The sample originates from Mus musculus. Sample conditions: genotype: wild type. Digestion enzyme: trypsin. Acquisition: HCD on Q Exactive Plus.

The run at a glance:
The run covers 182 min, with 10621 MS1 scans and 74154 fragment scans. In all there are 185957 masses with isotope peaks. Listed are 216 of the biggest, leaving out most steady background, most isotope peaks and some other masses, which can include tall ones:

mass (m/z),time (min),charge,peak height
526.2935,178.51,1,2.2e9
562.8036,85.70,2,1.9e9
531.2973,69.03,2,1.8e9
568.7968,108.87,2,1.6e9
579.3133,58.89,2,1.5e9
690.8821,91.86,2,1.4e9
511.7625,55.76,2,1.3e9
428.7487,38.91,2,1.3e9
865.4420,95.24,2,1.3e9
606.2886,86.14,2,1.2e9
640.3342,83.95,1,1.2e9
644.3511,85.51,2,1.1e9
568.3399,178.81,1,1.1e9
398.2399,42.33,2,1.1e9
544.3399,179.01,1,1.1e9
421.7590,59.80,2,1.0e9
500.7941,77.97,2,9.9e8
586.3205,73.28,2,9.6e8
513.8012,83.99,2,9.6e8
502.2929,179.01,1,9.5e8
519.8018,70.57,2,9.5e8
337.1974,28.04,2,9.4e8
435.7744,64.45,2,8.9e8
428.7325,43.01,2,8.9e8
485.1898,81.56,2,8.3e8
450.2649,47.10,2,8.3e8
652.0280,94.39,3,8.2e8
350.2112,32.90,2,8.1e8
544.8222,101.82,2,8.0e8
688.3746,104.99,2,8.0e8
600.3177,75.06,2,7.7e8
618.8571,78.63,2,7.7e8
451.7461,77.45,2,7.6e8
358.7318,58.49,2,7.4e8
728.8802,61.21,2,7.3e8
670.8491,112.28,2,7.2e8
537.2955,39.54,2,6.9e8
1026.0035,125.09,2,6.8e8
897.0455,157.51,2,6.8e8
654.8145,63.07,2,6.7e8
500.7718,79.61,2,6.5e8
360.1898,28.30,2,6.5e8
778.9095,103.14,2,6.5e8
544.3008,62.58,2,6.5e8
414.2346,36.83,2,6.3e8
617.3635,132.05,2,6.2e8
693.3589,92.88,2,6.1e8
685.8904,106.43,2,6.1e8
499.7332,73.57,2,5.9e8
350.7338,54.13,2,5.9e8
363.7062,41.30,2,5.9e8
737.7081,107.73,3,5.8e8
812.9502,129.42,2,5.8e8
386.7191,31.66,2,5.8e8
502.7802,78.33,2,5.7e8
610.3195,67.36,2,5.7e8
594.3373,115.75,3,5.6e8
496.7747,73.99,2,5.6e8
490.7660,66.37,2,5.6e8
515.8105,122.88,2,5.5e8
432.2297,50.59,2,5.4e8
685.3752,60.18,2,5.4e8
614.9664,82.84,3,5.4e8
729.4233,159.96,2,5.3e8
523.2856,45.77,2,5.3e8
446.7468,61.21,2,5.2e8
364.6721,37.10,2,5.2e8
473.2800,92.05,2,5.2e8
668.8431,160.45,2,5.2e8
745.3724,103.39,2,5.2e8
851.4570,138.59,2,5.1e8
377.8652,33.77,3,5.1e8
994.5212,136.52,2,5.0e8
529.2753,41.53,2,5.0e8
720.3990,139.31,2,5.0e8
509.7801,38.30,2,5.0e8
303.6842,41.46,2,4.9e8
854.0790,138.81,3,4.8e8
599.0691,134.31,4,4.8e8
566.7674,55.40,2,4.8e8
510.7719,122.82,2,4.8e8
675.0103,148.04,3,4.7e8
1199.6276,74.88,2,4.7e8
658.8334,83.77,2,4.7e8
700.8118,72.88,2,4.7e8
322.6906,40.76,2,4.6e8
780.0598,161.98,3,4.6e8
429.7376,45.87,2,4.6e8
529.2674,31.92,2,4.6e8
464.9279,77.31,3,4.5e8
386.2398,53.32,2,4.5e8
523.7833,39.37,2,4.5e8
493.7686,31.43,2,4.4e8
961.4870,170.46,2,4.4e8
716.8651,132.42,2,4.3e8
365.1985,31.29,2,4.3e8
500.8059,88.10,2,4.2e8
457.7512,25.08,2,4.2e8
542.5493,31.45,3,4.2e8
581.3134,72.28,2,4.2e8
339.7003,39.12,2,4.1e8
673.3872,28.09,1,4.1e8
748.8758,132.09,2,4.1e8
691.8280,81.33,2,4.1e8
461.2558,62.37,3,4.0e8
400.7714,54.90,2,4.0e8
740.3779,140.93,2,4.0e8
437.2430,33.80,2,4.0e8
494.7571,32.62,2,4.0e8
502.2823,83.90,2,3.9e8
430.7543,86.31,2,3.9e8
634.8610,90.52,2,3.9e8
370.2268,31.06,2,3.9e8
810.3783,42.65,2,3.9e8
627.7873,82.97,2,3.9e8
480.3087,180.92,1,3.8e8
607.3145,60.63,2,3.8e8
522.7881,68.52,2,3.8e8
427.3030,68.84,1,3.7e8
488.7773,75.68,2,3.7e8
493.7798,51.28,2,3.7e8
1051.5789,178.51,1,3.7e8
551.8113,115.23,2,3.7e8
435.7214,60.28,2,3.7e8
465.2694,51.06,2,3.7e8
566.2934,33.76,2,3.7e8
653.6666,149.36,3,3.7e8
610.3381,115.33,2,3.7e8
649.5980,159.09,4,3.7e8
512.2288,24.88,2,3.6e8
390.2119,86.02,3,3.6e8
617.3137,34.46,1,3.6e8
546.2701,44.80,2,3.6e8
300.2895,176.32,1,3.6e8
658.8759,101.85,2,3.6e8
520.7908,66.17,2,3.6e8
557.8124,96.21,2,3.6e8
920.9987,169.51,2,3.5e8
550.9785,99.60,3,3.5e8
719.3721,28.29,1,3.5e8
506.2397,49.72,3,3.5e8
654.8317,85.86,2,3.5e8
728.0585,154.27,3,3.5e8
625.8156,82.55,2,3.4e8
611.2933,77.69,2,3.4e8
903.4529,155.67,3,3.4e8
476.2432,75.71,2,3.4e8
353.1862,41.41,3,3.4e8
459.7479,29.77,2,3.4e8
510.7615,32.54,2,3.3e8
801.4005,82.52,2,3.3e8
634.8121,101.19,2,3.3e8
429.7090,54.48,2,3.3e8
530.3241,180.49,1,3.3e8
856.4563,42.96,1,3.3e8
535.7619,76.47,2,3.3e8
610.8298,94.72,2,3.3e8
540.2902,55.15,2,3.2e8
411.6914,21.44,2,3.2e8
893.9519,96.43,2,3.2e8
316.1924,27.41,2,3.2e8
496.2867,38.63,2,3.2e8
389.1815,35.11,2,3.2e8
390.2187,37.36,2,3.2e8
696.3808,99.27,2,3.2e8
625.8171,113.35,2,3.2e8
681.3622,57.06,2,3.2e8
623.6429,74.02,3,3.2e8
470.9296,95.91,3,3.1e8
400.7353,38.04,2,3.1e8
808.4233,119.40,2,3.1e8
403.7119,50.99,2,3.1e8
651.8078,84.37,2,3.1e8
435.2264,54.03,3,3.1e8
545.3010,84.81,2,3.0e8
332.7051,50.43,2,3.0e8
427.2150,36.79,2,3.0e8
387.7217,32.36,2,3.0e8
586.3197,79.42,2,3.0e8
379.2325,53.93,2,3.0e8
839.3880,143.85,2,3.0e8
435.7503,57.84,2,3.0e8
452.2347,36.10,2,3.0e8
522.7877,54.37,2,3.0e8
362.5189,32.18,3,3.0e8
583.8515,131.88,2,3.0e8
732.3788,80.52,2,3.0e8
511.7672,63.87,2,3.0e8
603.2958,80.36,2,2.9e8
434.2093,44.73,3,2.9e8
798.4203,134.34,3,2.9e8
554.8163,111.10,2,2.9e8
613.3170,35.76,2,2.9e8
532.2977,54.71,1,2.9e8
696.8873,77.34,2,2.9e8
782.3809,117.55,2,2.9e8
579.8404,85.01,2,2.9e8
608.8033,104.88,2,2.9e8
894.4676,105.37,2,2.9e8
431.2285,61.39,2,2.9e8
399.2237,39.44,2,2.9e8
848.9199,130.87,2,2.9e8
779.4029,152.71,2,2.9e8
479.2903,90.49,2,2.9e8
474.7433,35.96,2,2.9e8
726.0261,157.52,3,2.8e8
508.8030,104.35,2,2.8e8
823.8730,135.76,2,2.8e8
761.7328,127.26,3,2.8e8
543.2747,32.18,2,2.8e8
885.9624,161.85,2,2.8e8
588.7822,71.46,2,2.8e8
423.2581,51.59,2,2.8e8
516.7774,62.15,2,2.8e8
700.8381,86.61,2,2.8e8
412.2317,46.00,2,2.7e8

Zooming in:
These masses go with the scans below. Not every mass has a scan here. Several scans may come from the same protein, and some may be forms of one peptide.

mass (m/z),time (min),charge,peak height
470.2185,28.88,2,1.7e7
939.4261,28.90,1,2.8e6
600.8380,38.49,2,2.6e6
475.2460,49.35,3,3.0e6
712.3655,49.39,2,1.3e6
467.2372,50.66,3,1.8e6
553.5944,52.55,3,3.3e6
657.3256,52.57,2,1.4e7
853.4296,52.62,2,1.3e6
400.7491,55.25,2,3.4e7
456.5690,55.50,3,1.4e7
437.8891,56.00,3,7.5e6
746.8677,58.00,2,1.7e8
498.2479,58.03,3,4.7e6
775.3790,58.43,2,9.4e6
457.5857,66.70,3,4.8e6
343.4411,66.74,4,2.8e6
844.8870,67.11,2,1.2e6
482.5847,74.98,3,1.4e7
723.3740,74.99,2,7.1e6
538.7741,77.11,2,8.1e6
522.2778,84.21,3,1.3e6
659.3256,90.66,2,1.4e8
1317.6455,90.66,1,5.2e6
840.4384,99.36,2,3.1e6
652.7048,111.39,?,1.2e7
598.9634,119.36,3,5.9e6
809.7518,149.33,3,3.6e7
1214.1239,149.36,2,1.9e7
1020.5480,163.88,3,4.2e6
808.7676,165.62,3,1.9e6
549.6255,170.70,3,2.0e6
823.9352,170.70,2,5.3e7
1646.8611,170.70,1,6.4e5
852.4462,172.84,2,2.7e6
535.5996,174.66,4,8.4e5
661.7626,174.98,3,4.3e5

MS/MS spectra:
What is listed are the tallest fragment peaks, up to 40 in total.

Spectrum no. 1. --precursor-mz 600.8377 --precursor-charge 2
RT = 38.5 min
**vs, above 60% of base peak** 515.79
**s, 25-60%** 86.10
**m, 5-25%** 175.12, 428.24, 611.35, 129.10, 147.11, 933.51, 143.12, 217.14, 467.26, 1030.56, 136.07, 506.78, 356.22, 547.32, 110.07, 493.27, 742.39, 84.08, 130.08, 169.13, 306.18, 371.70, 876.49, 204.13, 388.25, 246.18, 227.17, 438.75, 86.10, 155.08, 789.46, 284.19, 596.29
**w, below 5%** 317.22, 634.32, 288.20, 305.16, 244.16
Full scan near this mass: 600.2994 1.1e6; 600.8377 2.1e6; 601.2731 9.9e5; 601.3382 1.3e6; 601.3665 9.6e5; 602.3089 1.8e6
Likeliest peptide: GLPGSGK[+57.0215]STLAR - more likely than not
Source protein: 2',3'-cyclic-nucleotide 3'-phosphodiesterase (Cnp, P16330), if the peptide is right
Ions assigned:
y1	175.12
y5	547.32
y7	789.46
y8	876.49
y8^2+	438.75
y9	933.51
y9^2+	467.26
y10	1030.56
y10^2+	515.79
y10-H2O^2+	506.78
a2	143.12
PG internal	155.08
imm(L/I)	86.10

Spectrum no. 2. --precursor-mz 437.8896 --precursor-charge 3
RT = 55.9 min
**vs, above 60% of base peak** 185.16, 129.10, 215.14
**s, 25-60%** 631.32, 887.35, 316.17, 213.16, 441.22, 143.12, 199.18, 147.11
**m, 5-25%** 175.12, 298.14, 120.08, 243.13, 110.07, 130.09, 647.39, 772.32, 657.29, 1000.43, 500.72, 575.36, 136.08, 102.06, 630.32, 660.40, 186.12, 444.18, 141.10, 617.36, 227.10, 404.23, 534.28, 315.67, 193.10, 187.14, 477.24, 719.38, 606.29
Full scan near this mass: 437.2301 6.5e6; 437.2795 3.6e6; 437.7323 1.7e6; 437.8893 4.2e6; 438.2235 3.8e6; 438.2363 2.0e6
Likeliest peptide: VLVLDDTN[+0.9840]HER - almost certain
Source protein: 2',3'-cyclic-nucleotide 3'-phosphodiesterase (Cnp, P16330)
Ions assigned:
y1	175.12
y3	441.22
y5	657.29
y6	772.32
y7	887.35
y7^2+	444.18
y8	1000.43
y8^2+	500.72
b2	213.16
a2	185.16
imm(E)	102.06
imm(H)	110.07

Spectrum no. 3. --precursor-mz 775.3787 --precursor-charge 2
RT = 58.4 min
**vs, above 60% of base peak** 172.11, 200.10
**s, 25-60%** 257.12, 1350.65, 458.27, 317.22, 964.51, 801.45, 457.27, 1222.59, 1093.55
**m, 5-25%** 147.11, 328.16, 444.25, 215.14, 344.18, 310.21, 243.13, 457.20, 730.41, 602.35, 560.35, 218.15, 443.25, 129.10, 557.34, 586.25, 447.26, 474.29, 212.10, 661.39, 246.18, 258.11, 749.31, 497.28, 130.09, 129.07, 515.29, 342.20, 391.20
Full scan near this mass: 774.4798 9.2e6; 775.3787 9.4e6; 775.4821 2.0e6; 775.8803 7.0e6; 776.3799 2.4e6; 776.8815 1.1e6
Likeliest peptide: [+57.0215]-AAGAEEYAQQEVVK - highly likely
Source protein: 2',3'-cyclic-nucleotide 3'-phosphodiesterase (Cnp, P16330)
Ions assigned:
y1	147.11
y2	246.18
y4	474.29
y5	602.35
y6	730.41
y7	801.45
y8	964.51
y9	1093.55
y10	1222.59
y12	1350.65
b1	129.07
b2	200.10
b3	257.12
b4	328.16
b5	457.20
b6	586.25
b7	749.31
y1-H2O	129.10
y1-NH3	130.09
y4-NH3	457.27
a2	172.11
QE internal	258.11

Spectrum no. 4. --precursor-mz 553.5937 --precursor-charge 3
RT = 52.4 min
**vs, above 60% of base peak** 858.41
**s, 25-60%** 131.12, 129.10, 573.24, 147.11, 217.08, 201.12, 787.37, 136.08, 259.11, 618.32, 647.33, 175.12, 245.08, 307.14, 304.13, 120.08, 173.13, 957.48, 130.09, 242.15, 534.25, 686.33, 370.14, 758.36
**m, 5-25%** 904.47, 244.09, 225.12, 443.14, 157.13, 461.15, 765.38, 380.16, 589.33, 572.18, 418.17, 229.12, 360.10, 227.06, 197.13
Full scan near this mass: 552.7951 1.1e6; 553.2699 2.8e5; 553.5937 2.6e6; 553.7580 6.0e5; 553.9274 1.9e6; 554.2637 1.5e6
Likeliest peptide: LQDEDTVATLHEC[+57.0215]K - almost certain
Source protein: 2',3'-cyclic-nucleotide 3'-phosphodiesterase (Cnp, P16330)
Ions assigned:
y1	147.11
y2	307.14
y4	573.24
y5	686.33
y6	787.37
y7	858.41
y8	957.48
b2	242.15
y1-H2O	129.10
y1-NH3	130.09
y3-H2O	418.17
b2-NH3	225.12
DED internal	360.10
DEDT internal	461.15

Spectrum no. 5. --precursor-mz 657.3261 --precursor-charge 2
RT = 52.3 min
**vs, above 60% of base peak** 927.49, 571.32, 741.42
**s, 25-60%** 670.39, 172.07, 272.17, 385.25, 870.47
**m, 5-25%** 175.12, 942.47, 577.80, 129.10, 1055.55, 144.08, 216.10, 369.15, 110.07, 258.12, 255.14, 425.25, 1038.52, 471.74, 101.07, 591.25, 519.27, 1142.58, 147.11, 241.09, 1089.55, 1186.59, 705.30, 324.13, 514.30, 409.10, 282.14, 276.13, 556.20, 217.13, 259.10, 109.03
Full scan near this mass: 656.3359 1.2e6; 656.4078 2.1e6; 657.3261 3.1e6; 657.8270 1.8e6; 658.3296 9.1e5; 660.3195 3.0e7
Likeliest peptide: [+57.0215]-GGSQGEAVGELPR - more likely than not
Source protein: 2',3'-cyclic-nucleotide 3'-phosphodiesterase (Cnp, P16330), if the peptide is right
Ions assigned:
y1	175.12
y2	272.17
y3	385.25
y4	514.30
y5	571.32
y6	670.39
y7	741.42
y8	870.47
y9	927.49
y10	1055.55
y11	1142.58
b2	172.07
b3	259.10
y2-NH3	255.14
y10-NH3	1038.52
y10-H2O^2+	519.27
b3-H2O	241.09
b4-H2O	369.15
b6-NH3	556.20
a2	144.08
SQ internal	216.10
imm(Q)	101.07

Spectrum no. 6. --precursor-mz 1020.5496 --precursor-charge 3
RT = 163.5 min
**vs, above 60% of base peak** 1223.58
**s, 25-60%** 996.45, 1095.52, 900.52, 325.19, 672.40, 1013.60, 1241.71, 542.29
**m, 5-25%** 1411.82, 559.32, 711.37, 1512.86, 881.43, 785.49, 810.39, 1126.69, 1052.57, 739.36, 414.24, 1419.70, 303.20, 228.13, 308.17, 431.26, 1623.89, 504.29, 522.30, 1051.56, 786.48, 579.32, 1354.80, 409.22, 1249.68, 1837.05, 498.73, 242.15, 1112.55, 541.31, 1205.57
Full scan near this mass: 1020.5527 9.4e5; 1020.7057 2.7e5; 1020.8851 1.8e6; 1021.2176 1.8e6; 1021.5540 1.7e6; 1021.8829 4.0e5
Likeliest peptide: not identified

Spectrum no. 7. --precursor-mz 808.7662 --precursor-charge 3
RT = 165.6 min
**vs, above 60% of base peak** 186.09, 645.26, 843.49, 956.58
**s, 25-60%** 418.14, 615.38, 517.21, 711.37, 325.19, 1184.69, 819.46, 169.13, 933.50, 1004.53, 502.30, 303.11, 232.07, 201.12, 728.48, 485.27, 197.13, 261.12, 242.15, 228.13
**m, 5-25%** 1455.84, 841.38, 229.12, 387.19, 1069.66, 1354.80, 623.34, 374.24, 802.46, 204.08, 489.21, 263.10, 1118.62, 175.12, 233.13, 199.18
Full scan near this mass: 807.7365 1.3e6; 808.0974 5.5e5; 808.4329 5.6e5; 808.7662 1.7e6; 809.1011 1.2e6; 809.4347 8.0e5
Likeliest peptide: C[+57.0215]AADVQPVQTGLDLLDILQQVK - almost certain
Source protein: 2',3'-cyclic-nucleotide 3'-phosphodiesterase (Cnp, P16330)
Ions assigned:
y3	374.24
y4	502.30
y5	615.38
y6	728.48
y7	843.49
y8	956.58
y9	1069.66
y10	1184.69
y12	1354.80
y13	1455.84
b2	232.07
b3	303.11
b4	418.14
b5	517.21
b6	645.26
b8	841.38
y4-NH3	485.27
a2	204.08
PV-CO internal	169.13
PV internal	197.13
LD-CO internal	201.12
VQ internal	228.13
LD internal	229.12
LQ internal	242.15
VQP internal	325.19
TGLD internal	387.19

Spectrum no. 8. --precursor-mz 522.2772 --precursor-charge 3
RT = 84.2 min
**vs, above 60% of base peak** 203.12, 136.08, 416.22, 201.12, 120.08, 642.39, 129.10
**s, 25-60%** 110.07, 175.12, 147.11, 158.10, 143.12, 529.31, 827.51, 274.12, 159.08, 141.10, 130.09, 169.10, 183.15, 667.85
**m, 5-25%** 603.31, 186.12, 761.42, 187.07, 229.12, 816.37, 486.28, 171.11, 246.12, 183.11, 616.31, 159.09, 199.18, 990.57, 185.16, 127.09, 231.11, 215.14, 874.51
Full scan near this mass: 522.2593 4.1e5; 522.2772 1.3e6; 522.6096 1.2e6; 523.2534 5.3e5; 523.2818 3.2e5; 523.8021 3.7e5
Likeliest peptide: MVSADAYK[+57.0215]IIPGSR - highly likely
Source protein: 2',3'-cyclic-nucleotide 3'-phosphodiesterase (Cnp, P16330)
Ions assigned:
y1	175.12
y4	416.22
y5	529.31
y6	642.39
y7	827.51
y8	990.57
y12^2+	667.85
b2	231.11
a2	203.12
imm(Y)	136.08

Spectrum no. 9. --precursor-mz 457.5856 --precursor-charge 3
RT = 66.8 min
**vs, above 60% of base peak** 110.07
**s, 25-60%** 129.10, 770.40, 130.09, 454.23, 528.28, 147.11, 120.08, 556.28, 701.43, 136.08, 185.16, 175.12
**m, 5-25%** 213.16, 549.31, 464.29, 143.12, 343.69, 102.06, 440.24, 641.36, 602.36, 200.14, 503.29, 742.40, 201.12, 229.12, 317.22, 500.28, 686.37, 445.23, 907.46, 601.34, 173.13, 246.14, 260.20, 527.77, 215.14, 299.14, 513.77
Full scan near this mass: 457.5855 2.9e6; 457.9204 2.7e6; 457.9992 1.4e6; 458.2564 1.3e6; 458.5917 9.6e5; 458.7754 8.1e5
Likeliest peptide: IREEIEHFGIK - almost certain
Source protein: Septin-4 (Septin4, P28661)
Ions assigned:
y1	147.11
y2	260.20
y3	317.22
y4	464.29
y5	601.34
b4	528.28
b5	641.36
b6	770.40
b7	907.46
b7^2+	454.23
b8^2+	527.77
b9^2+	556.28
y1-H2O	129.10
y1-NH3	130.09
b7-H2O^2+	445.23
a4	500.28
imm(E)	102.06
imm(H)	110.07
imm(F)	120.08

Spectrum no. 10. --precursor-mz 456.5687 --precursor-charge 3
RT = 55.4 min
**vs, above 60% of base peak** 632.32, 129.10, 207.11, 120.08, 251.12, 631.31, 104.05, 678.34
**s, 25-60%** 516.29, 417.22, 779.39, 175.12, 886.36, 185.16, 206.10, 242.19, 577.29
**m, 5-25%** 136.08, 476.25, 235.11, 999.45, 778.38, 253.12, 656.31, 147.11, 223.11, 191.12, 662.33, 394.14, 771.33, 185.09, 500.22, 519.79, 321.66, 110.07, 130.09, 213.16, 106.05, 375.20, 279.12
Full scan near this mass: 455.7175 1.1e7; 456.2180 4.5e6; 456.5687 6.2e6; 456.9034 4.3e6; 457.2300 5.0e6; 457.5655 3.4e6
Likeliest peptide: [+57.0215]-VLVLDDTNHER - about even
Source protein: 2',3'-cyclic-nucleotide 3'-phosphodiesterase (Cnp, P16330), if the peptide is right
Ions assigned:
y1	175.12
y5	656.31
y6	771.33
y7	886.36
y8	999.45
y8^2+	500.22
a1	129.10
a2	242.19
imm(H)	110.07

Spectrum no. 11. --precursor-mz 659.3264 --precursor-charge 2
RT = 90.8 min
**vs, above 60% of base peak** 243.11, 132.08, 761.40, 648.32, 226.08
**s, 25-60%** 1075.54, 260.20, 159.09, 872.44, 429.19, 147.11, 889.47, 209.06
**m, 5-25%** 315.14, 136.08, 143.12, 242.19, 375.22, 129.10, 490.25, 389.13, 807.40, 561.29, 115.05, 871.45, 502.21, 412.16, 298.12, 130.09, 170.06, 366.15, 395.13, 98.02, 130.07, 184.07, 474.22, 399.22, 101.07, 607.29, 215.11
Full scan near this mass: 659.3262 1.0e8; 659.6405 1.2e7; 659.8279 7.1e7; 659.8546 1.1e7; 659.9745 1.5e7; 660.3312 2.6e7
Likeliest peptide: NQWQLSADDLK - almost certain
Source protein: 2',3'-cyclic-nucleotide 3'-phosphodiesterase (Cnp, P16330)
Ions assigned:
y1	147.11
y2	260.20
y3	375.22
y4	490.25
y5	561.29
y6	648.32
y7	761.40
y8	889.47
y9	1075.54
b2	243.11
b3	429.19
y1-H2O	129.10
y1-NH3	130.09
y2-H2O	242.19
y8-H2O	871.45
y8-NH3	872.44
b2-NH3	226.08
b3-NH3	412.16
a2	215.11
QW internal	315.14
SADD internal	389.13
imm(Q)	101.07
imm(W)	159.09

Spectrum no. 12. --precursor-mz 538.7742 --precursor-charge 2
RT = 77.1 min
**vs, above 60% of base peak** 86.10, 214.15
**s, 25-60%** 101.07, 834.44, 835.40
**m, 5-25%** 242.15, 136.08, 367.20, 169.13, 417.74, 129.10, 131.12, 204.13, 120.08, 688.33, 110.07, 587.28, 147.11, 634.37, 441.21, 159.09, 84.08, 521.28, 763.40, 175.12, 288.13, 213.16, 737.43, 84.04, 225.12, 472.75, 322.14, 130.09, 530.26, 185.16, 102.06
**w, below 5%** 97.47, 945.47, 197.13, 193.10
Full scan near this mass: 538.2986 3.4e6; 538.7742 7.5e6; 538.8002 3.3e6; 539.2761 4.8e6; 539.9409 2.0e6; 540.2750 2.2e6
Likeliest peptide: [+57.0215]-AIFTGYYGK - more likely than not
Source protein: 2',3'-cyclic-nucleotide 3'-phosphodiesterase (Cnp, P16330), if the peptide is right
Ions assigned:
y1	147.11
y2	204.13
y3	367.20
y4	530.26
y5	587.28
y6	688.33
y7	835.40
b2	242.15
y1-H2O	129.10
y1-NH3	130.09
a1	101.07
a2	214.15
TGY internal	322.14
imm(K-NH3)	84.08
imm(L/I)	86.10
imm(F)	120.08
imm(Y)	136.08

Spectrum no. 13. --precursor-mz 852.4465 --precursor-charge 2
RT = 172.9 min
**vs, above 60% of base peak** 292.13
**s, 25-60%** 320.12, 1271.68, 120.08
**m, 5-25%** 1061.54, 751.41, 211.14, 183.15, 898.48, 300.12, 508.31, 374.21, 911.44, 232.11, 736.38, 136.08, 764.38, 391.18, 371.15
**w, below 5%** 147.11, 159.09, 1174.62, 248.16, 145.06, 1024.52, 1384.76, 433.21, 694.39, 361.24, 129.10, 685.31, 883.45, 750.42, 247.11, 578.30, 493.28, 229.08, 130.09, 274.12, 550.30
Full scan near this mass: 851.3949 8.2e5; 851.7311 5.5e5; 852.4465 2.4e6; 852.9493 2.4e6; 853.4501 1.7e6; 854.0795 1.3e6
Likeliest peptide: [+57.0215]-DFLPLYFGWFLTK - about even; or D[+57.0215]FLPLYFGWFLTK - less likely
The doubt is over which residue is modified.
Source protein: 2',3'-cyclic-nucleotide 3'-phosphodiesterase (Cnp, P16330), if the peptide is right
Ions assigned (top candidate):
y1	147.11
y2	248.16
y3	361.24
y4	508.31
y5	694.39
y6	751.41
y7	898.48
y8	1061.54
y9	1174.62
y10	1271.68
y11	1384.76
b2	320.12
b3	433.21
y1-H2O	129.10
y1-NH3	130.09
a1	145.06
a2	292.13
LP-CO internal	183.15
LP internal	211.14
PLY internal	374.21
FGW internal	391.18
PLYFG internal	578.30
PLYFGW internal	764.38
imm(F)	120.08
imm(Y)	136.08
imm(W)	159.09

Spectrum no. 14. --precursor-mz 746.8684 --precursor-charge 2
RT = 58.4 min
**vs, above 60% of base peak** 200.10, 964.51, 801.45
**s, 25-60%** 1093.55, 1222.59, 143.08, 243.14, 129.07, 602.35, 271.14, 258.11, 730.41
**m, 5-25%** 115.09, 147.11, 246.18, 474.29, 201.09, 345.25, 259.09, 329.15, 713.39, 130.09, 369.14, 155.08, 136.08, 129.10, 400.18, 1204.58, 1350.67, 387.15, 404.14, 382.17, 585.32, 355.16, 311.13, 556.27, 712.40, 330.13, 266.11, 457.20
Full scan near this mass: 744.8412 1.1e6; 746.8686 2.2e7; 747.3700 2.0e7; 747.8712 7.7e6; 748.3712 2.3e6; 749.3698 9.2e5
Compared with scan 3, the neutral mass is about 57.02 Da lighter. The peaks in common include scan 3's y2, y4, y5, y6, y7, y8, y9 and y10. Shifted by that mass: scan 3's b2 to 143.08, b3 to 200.10, b4 to 271.14, b5 to 400.18.
Likeliest peptide: AAGAEEYAQQEVVK - almost certain
Source protein: 2',3'-cyclic-nucleotide 3'-phosphodiesterase (Cnp, P16330)
Ions assigned:
y1	147.11
y2	246.18
y3	345.25
y4	474.29
y5	602.35
y6	730.41
y7	801.45
y8	964.51
y9	1093.55
y10	1222.59
b2	143.08
b3	200.10
b4	271.14
b5	400.18
y1-H2O	129.10
y1-NH3	130.09
y5-NH3	585.32
y6-H2O	712.40
y6-NH3	713.39
y10-H2O	1204.58
b5-H2O	382.17
a2	115.09
a4	243.14
AG internal	129.07
AE internal	201.09
QE internal	258.11
EE internal	259.09
AGAE internal	329.15
AEE internal	330.13
GAEE internal	387.15
AQQE internal	457.20
imm(Y)	136.08

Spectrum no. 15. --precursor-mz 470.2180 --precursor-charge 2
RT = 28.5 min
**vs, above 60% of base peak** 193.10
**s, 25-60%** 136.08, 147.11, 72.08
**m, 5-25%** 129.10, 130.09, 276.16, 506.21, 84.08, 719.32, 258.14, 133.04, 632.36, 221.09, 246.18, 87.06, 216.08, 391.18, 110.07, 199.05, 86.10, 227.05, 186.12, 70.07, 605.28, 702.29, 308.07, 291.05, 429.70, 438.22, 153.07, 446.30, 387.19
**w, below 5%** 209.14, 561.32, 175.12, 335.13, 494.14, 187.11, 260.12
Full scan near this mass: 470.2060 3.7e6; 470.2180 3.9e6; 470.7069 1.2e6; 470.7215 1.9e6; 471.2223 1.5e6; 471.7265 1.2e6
Likeliest peptide: C[+57.0215]M[+15.9949]ADTVVK - almost certain
Source protein: MICOS complex subunit Mic10 (Micos10, Q7TNS2)
Ions assigned:
y1	147.11
y2	246.18
y4	446.30
y5	561.32
y6	632.36
b2	308.07
b4	494.14
y1-H2O	129.10
y1-NH3	130.09
a1	133.04
p-CH4SO^2+	438.22
ADTV internal	387.19
imm(V)	72.08
imm(K-NH3)	84.08

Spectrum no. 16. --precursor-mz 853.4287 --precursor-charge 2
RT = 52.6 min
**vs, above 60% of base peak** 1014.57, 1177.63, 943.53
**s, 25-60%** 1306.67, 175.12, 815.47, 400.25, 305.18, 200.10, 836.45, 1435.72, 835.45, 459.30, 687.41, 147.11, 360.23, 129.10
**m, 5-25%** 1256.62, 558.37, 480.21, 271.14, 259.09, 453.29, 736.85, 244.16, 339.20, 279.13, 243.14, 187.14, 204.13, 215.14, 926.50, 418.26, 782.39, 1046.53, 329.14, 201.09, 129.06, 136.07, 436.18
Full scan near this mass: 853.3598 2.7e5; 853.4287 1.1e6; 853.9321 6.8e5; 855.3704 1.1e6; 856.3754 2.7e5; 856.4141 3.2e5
Relative to scan 14, the neutral mass is about 213.12 Da heavier. Shared peaks include scan 14's b3 and b4. Shifted by that mass: that scan's y1 to 360.23 (y2 here), y2 to 459.30 (y3 here), y3 to 558.37 (y4 here), y4 to 687.41 (y5 here), y5 to 815.47 (y6 here).
Likeliest peptide: AAGAEEYAQQEVVK[+57.0215]R - highly likely
Source protein: 2',3'-cyclic-nucleotide 3'-phosphodiesterase (Cnp, P16330)
Ions assigned:
y1	175.12
y2	360.23
y3	459.30
y4	558.37
y5	687.41
y6	815.47
y7	943.53
y8	1014.57
y9	1177.63
y10	1306.67
y11	1435.72
y13^2+	782.39
b3	200.10
b4	271.14
y7-NH3	926.50
a4	243.14
AG internal	129.06
AE internal	201.09
EE internal	259.09
AGAE internal	329.14
imm(Y)	136.07

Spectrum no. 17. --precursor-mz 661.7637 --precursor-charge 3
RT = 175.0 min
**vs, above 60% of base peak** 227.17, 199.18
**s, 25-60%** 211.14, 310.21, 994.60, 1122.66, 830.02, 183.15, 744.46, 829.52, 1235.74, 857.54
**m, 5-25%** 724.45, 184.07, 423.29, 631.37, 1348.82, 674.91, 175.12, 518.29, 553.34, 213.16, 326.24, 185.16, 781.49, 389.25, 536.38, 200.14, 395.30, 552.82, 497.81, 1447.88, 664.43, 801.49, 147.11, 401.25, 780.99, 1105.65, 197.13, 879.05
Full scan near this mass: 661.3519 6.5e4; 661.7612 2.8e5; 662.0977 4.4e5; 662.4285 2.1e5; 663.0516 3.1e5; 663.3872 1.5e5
Likeliest peptide: LLVPLVLLQHLLLELTR - almost certain
Source protein: Bcl-2-like protein 13 (Bcl2l13, P59017)
Ions assigned:
y1	175.12
y3	389.25
y4	518.29
y5	631.37
y6	744.46
y7	857.54
y8	994.60
y8^2+	497.81
y9	1122.66
y10	1235.74
y11	1348.82
y11^2+	674.91
y12	1447.88
y12^2+	724.45
y13^2+	780.99
y14^2+	829.52
y15^2+	879.05
b2	227.17
b3	326.24
b4	423.29
b5	536.38
y9-H2O^2+	552.82
a2	199.18
a4	395.30
PL-CO internal	183.15
LV-CO internal	185.16
VP internal	197.13
PL internal	211.14
LV internal	213.16
LVP internal	310.21
PLVLLQ internal	664.43
y13^2+ isotope	781.49
y14^2+ isotope	830.02

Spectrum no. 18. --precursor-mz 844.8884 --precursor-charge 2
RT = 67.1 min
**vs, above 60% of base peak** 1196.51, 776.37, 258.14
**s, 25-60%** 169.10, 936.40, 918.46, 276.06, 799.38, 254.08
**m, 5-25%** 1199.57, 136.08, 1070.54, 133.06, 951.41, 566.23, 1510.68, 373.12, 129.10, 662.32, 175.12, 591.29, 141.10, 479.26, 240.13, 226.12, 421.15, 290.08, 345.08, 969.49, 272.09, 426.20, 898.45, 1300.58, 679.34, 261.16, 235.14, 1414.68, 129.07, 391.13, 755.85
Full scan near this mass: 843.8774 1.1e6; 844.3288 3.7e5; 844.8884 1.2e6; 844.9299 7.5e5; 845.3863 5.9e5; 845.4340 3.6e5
Likeliest peptide: EC[+57.0215]TVETAVHASGWNK - almost certain
Source protein: Bcl-2-like protein 13 (Bcl2l13, P59017)
Ions assigned:
y2	261.16
y5	591.29
y6	662.32
y7	799.38
y8	898.45
y9	969.49
y10	1070.54
y11	1199.57
b2	290.08
b3	391.13
y1-H2O	129.10
b3-H2O	373.12

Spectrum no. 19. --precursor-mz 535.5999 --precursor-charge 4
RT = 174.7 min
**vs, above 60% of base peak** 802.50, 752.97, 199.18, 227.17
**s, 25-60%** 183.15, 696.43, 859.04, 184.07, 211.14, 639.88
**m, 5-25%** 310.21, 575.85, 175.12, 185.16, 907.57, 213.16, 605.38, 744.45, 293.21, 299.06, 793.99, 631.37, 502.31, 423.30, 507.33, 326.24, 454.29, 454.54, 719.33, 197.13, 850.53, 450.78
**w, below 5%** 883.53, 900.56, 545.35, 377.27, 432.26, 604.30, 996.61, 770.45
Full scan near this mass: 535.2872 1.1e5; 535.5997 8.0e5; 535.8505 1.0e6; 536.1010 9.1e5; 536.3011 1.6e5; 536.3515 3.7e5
Compared with scan 17, the neutral mass is about 156.10 Da heavier. Recurring here: scan 17's b2, b3, b4 and y1. Moved by the same mass, divided by the ion's charge: scan 17's y3 to 545.35 (y4 here), y6 to 900.56 (y7 here), y8^2+ to 575.85 (y9^2+ here), y11^2+ to 752.97 (y12^2+ here), y12^2+ to 802.50 (y13^2+ here).
Likeliest peptide: LLVPLVLLQHLLLELTRR - almost certain
Source protein: Bcl-2-like protein 13 (Bcl2l13, P59017)
Ions assigned:
y1	175.12
y4	545.35
y7	900.56
y7^2+	450.78
y8^2+	507.33
y9^2+	575.85
y10^2+	639.88
y11^2+	696.43
y12^2+	752.97
y12^3+	502.31
y13^2+	802.50
y14^2+	859.04
y15^2+	907.57
y15^3+	605.38
y15^4+	454.29
b2	227.17
b3	326.24
b4	423.30
y6-NH3	770.45
y7-NH3	883.53
y8-NH3	996.61
y10-NH3^2+	631.37
y12-NH3^2+	744.45
y13-NH3^2+	793.99
y14-NH3^2+	850.53
a2	199.18
PL-CO internal	183.15
LV-CO internal	185.16
VP internal	197.13
PL internal	211.14
LV internal	213.16
LVP internal	310.21
y15^4+ isotope	454.54

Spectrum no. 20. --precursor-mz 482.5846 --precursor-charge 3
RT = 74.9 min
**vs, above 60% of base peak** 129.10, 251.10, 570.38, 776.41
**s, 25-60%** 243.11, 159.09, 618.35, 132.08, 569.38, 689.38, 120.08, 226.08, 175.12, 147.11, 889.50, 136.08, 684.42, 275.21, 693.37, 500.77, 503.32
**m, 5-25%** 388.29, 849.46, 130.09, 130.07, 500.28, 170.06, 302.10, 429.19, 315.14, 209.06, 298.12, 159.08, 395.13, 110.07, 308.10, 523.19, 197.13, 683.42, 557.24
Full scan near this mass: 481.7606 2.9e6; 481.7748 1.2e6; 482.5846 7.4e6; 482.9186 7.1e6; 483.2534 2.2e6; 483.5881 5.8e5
Against scan 11, this peptide measures about 128.09 Da heavier. Recurring here: scan 11's b2, b3 and y1. Moved by the same mass: scan 11's y2 to 388.29 (y3 here), y3 to 503.32 (y4 here), y4 to 618.35 (y5 here), y5 to 689.38 (y6 here), y6 to 776.41 (y7 here).
Likeliest peptide: NQWQLSADDLKK - almost certain
Source protein: 2',3'-cyclic-nucleotide 3'-phosphodiesterase (Cnp, P16330)
Ions assigned:
y1	147.11
y2	275.21
y3	388.29
y4	503.32
y5	618.35
y6	689.38
y7	776.41
y8	889.50
b2	243.11
b3	429.19
b4	557.24
y1-H2O	129.10
y1-NH3	130.09
y9-H2O^2+	500.28
y9-NH3^2+	500.77
b2-NH3	226.08
SA internal	159.08
ADD internal	302.10
imm(W)	159.09

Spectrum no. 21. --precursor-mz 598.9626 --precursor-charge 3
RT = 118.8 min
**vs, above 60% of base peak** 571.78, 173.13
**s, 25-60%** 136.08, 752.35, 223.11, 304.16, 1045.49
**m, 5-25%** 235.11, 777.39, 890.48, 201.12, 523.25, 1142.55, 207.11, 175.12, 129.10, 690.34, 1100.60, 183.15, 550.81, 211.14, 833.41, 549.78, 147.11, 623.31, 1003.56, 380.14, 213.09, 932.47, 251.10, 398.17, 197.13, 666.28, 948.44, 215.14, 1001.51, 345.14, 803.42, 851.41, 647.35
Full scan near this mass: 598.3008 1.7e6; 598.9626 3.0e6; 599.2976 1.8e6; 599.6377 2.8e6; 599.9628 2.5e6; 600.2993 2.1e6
Likeliest peptide: unknown

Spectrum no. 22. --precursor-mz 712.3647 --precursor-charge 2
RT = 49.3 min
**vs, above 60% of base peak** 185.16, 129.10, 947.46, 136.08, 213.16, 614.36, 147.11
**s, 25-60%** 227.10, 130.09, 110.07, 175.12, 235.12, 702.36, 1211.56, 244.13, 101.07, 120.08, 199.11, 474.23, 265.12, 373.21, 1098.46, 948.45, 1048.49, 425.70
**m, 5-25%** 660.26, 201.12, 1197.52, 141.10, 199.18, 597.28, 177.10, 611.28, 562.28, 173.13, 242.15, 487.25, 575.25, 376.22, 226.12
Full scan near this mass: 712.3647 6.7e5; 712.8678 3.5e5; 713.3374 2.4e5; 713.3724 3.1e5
Likeliest peptide: LVYTPHPENPEK - almost certain
Source protein: PRELI domain containing protein 3A (Prelid3a, Q8VE85)
Ions assigned:
y1	147.11
y3	373.21
y4	487.25
y7^2+	425.70
y8	947.46
y8^2+	474.23
y9	1048.49
y10	1211.56
b2	213.16
b3	376.22
y1-H2O	129.10
y1-NH3	130.09
y10-H2O^2+	597.28
a2	185.16
TP internal	199.11
PE internal	227.10
YT internal	265.12
PHPEN internal	575.25
imm(H)	110.07
imm(Y)	136.08

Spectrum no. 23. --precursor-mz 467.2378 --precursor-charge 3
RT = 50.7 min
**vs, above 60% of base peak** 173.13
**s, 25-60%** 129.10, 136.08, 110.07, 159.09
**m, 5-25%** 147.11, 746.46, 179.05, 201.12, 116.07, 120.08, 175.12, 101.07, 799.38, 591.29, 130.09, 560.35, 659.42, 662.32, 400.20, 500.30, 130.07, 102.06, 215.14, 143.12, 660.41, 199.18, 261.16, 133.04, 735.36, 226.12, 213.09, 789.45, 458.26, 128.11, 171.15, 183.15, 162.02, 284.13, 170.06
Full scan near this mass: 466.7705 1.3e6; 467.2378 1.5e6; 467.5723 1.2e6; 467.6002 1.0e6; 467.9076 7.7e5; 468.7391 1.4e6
Relative to scan 18, this peptide measures about 289.07 Da lighter. Shared peaks include scan 18's y2, y5, y6 and y7.
Likeliest peptide: TVETAVHASGWNK - almost certain
Source protein: Bcl-2-like protein 13 (Bcl2l13, P59017)
Ions assigned:
y1	147.11
y2	261.16
y5	591.29
y6	662.32
y7	799.38
y7^2+	400.20
b2	201.12
y1-H2O	129.10
y1-NH3	130.09
a2	173.13
imm(E)	102.06
imm(H)	110.07
imm(W)	159.09

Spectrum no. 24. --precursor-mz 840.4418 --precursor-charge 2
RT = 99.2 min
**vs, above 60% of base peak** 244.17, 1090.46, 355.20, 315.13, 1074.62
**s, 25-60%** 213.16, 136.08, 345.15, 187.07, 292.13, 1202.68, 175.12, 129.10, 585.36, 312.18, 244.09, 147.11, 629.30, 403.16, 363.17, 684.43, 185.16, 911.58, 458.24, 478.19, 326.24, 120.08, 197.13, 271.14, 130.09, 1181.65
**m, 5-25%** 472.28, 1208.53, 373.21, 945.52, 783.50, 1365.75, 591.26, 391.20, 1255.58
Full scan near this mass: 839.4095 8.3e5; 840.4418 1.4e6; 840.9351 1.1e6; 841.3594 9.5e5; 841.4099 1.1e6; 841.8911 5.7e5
Likeliest peptide: ADQYQYQVVLVEPK - highly likely
Source protein: 2',3'-cyclic-nucleotide 3'-phosphodiesterase (Cnp, P16330)
Ions assigned:
y1	147.11
y2	244.17
y3	373.21
y4	472.28
y5	585.36
y6	684.43
y7	783.50
y9	1074.62
y10	1202.68
y11	1365.75
b2	187.07
b3	315.13
b4	478.19
y1-H2O	129.10
y1-NH3	130.09
y3-H2O	355.20
VL-CO internal	185.16
VL internal	213.16
DQ internal	244.09
QY internal	292.13
YQV internal	391.20
imm(Y)	136.08

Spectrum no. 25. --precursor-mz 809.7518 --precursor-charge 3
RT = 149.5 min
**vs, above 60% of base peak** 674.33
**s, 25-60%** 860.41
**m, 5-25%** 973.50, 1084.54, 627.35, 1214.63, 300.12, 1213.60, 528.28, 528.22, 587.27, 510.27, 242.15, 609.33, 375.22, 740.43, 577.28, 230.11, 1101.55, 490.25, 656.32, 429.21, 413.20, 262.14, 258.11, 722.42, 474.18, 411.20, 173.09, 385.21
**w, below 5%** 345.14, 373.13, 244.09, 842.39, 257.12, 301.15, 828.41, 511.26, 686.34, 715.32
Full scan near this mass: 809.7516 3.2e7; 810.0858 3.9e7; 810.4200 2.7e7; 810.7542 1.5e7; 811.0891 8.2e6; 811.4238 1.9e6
Likeliest peptide: TAGAQVVLTDQELQLWPSDLDK - almost certain
Source protein: 2',3'-cyclic-nucleotide 3'-phosphodiesterase (Cnp, P16330)
Ions assigned:
y2	262.14
y3	375.22
y4	490.25
y5	577.28
y6	674.33
y7	860.41
y8	973.50
y9	1101.55
y10	1214.63
b2	173.09
b3	230.11
b4	301.15
b5	429.21
b6	528.28
b7	627.35
b8	740.43
b12	1213.60
y6-H2O	656.32
y9-NH3	1084.54
b5-H2O	411.20
b6-H2O	510.27
b7-H2O	609.33
b8-H2O	722.42
LQ internal	242.15
DQ internal	244.09
GAQ internal	257.12
QE internal	258.11
PSD internal	300.12
TDQ internal	345.14
DQE internal	373.13
PSDL internal	413.20
TDQE internal	474.18

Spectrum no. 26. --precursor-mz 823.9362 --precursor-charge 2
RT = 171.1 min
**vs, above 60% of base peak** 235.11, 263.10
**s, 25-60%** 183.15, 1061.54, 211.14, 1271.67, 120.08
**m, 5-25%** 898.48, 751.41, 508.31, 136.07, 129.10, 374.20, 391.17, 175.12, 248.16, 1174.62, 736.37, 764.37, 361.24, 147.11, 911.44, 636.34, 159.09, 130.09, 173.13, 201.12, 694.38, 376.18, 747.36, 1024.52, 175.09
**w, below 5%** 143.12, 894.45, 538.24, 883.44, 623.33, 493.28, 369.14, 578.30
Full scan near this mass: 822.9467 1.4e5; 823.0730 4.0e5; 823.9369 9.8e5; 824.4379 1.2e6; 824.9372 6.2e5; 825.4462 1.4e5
Likeliest peptide: DFLPLYFGWFLTK - almost certain
Source protein: 2',3'-cyclic-nucleotide 3'-phosphodiesterase (Cnp, P16330)
Ions assigned:
y1	147.11
y2	248.16
y3	361.24
y4	508.31
y5	694.38
y6	751.41
y7	898.48
y8	1061.54
y9	1174.62
y10	1271.67
y10^2+	636.34
b2	263.10
b3	376.18
y1-H2O	129.10
y1-NH3	130.09
a2	235.11
LP-CO internal	183.15
LP internal	211.14
PLY internal	374.20
FGW internal	391.17
FGWF internal	538.24
PLYFG internal	578.30
PLYFGW internal	764.37
imm(F)	120.08
imm(Y)	136.07
imm(W)	159.09

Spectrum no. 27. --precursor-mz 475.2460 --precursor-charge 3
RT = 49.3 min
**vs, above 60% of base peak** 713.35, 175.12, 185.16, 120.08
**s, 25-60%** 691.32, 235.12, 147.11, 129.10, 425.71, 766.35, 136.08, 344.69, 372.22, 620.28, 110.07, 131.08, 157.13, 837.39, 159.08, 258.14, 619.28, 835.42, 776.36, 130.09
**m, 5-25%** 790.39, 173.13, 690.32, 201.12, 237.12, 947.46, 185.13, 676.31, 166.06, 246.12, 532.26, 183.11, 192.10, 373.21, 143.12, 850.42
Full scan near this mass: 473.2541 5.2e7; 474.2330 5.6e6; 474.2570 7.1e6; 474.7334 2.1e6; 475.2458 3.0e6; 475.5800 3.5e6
The same neutral mass as scan 22, at another charge and at about the same time. Recurring here: scan 22's y1, y3 and y8.
Likeliest peptide: LVYTPHPENPEK - highly likely
Source protein: PRELI domain containing protein 3A (Prelid3a, Q8VE85)
Ions assigned:
y1	147.11
y3	373.21
y6	713.35
y8	947.46
y1-H2O	129.10
y1-NH3	130.09
y2-H2O	258.14
a2	185.16
imm(H)	110.07
imm(Y)	136.08
Looks chimeric with: IAFSC[+57.0215]PQK, 2+, precursor 475.74. Ions: b2 185.13, y3 372.22, b6 676.31, y6 766.35, y7 837.39

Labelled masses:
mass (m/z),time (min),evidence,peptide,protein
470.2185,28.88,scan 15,C[+57.0215]M[+15.9949]ADTVVK,Micos10
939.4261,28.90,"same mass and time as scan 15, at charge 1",C[+57.0215]M[+15.9949]ADTVVK,Micos10
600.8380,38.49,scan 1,GLPGSGK[+57.0215]STLAR (uncertain),"Cnp, if the peptide is right"
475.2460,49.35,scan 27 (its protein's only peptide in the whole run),LVYTPHPENPEK,Prelid3a (rests on one peptide)
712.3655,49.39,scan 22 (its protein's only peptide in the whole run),LVYTPHPENPEK,Prelid3a (rests on one peptide)
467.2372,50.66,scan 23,TVETAVHASGWNK,Bcl2l13
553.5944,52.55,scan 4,LQDEDTVATLHEC[+57.0215]K,Cnp
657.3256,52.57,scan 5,[+57.0215]-GGSQGEAVGELPR (uncertain),"Cnp, if the peptide is right"
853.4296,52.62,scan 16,AAGAEEYAQQEVVK[+57.0215]R,Cnp
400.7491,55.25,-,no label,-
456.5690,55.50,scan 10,[+57.0215]-VLVLDDTNHER (only a guess),"Cnp, if the peptide is right"
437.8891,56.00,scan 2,VLVLDDTN[+0.9840]HER,Cnp
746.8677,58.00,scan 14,AAGAEEYAQQEVVK,Cnp
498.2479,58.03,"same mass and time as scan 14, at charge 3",AAGAEEYAQQEVVK,Cnp
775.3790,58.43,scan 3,[+57.0215]-AAGAEEYAQQEVVK,Cnp
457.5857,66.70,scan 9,IREEIEHFGIK,Septin4
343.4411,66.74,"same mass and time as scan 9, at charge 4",IREEIEHFGIK,Septin4
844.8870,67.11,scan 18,EC[+57.0215]TVETAVHASGWNK,Bcl2l13
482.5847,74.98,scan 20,NQWQLSADDLKK,Cnp
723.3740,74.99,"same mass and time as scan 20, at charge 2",NQWQLSADDLKK,Cnp
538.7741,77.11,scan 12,[+57.0215]-AIFTGYYGK (uncertain),"Cnp, if the peptide is right"
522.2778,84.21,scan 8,MVSADAYK[+57.0215]IIPGSR,Cnp
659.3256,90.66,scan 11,NQWQLSADDLK,Cnp
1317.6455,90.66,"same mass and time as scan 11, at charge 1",NQWQLSADDLK,Cnp
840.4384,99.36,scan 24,ADQYQYQVVLVEPK,Cnp
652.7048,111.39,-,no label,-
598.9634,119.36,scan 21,no label,-
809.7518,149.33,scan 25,TAGAQVVLTDQELQLWPSDLDK,Cnp
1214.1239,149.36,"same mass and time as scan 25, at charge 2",TAGAQVVLTDQELQLWPSDLDK,Cnp
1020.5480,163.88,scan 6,no label,-
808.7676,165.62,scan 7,C[+57.0215]AADVQPVQTGLDLLDILQQVK,Cnp
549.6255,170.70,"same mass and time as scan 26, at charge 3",DFLPLYFGWFLTK,Cnp
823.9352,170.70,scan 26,DFLPLYFGWFLTK,Cnp
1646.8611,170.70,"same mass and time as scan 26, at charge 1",DFLPLYFGWFLTK,Cnp
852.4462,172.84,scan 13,[+57.0215]-DFLPLYFGWFLTK (uncertain),"Cnp, if the peptide is right"
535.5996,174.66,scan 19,LLVPLVLLQHLLLELTRR,Bcl2l13
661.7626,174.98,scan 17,LLVPLVLLQHLLLELTR,Bcl2l13

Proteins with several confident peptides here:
- Scans 2, 3, 4, 7, 8, 11, 14, 16, 20, 24, 25 and 26: 11 peptides of 2',3'-cyclic-nucleotide 3'-phosphodiesterase (Cnp, P16330). These scans cover residues 37-50, 80-93, 117-127, 137-150, 164-175, 183-195, 261-275, 294-315 and 334-355 of its 420 residues. Scans 1, 5, 10, 12 and 13 may belong here too.
- Scans 17, 18, 19 and 23: 4 peptides of Bcl-2-like protein 13 (Bcl2l13, P59017). These scans cover residues 135-167 of its 434 residues.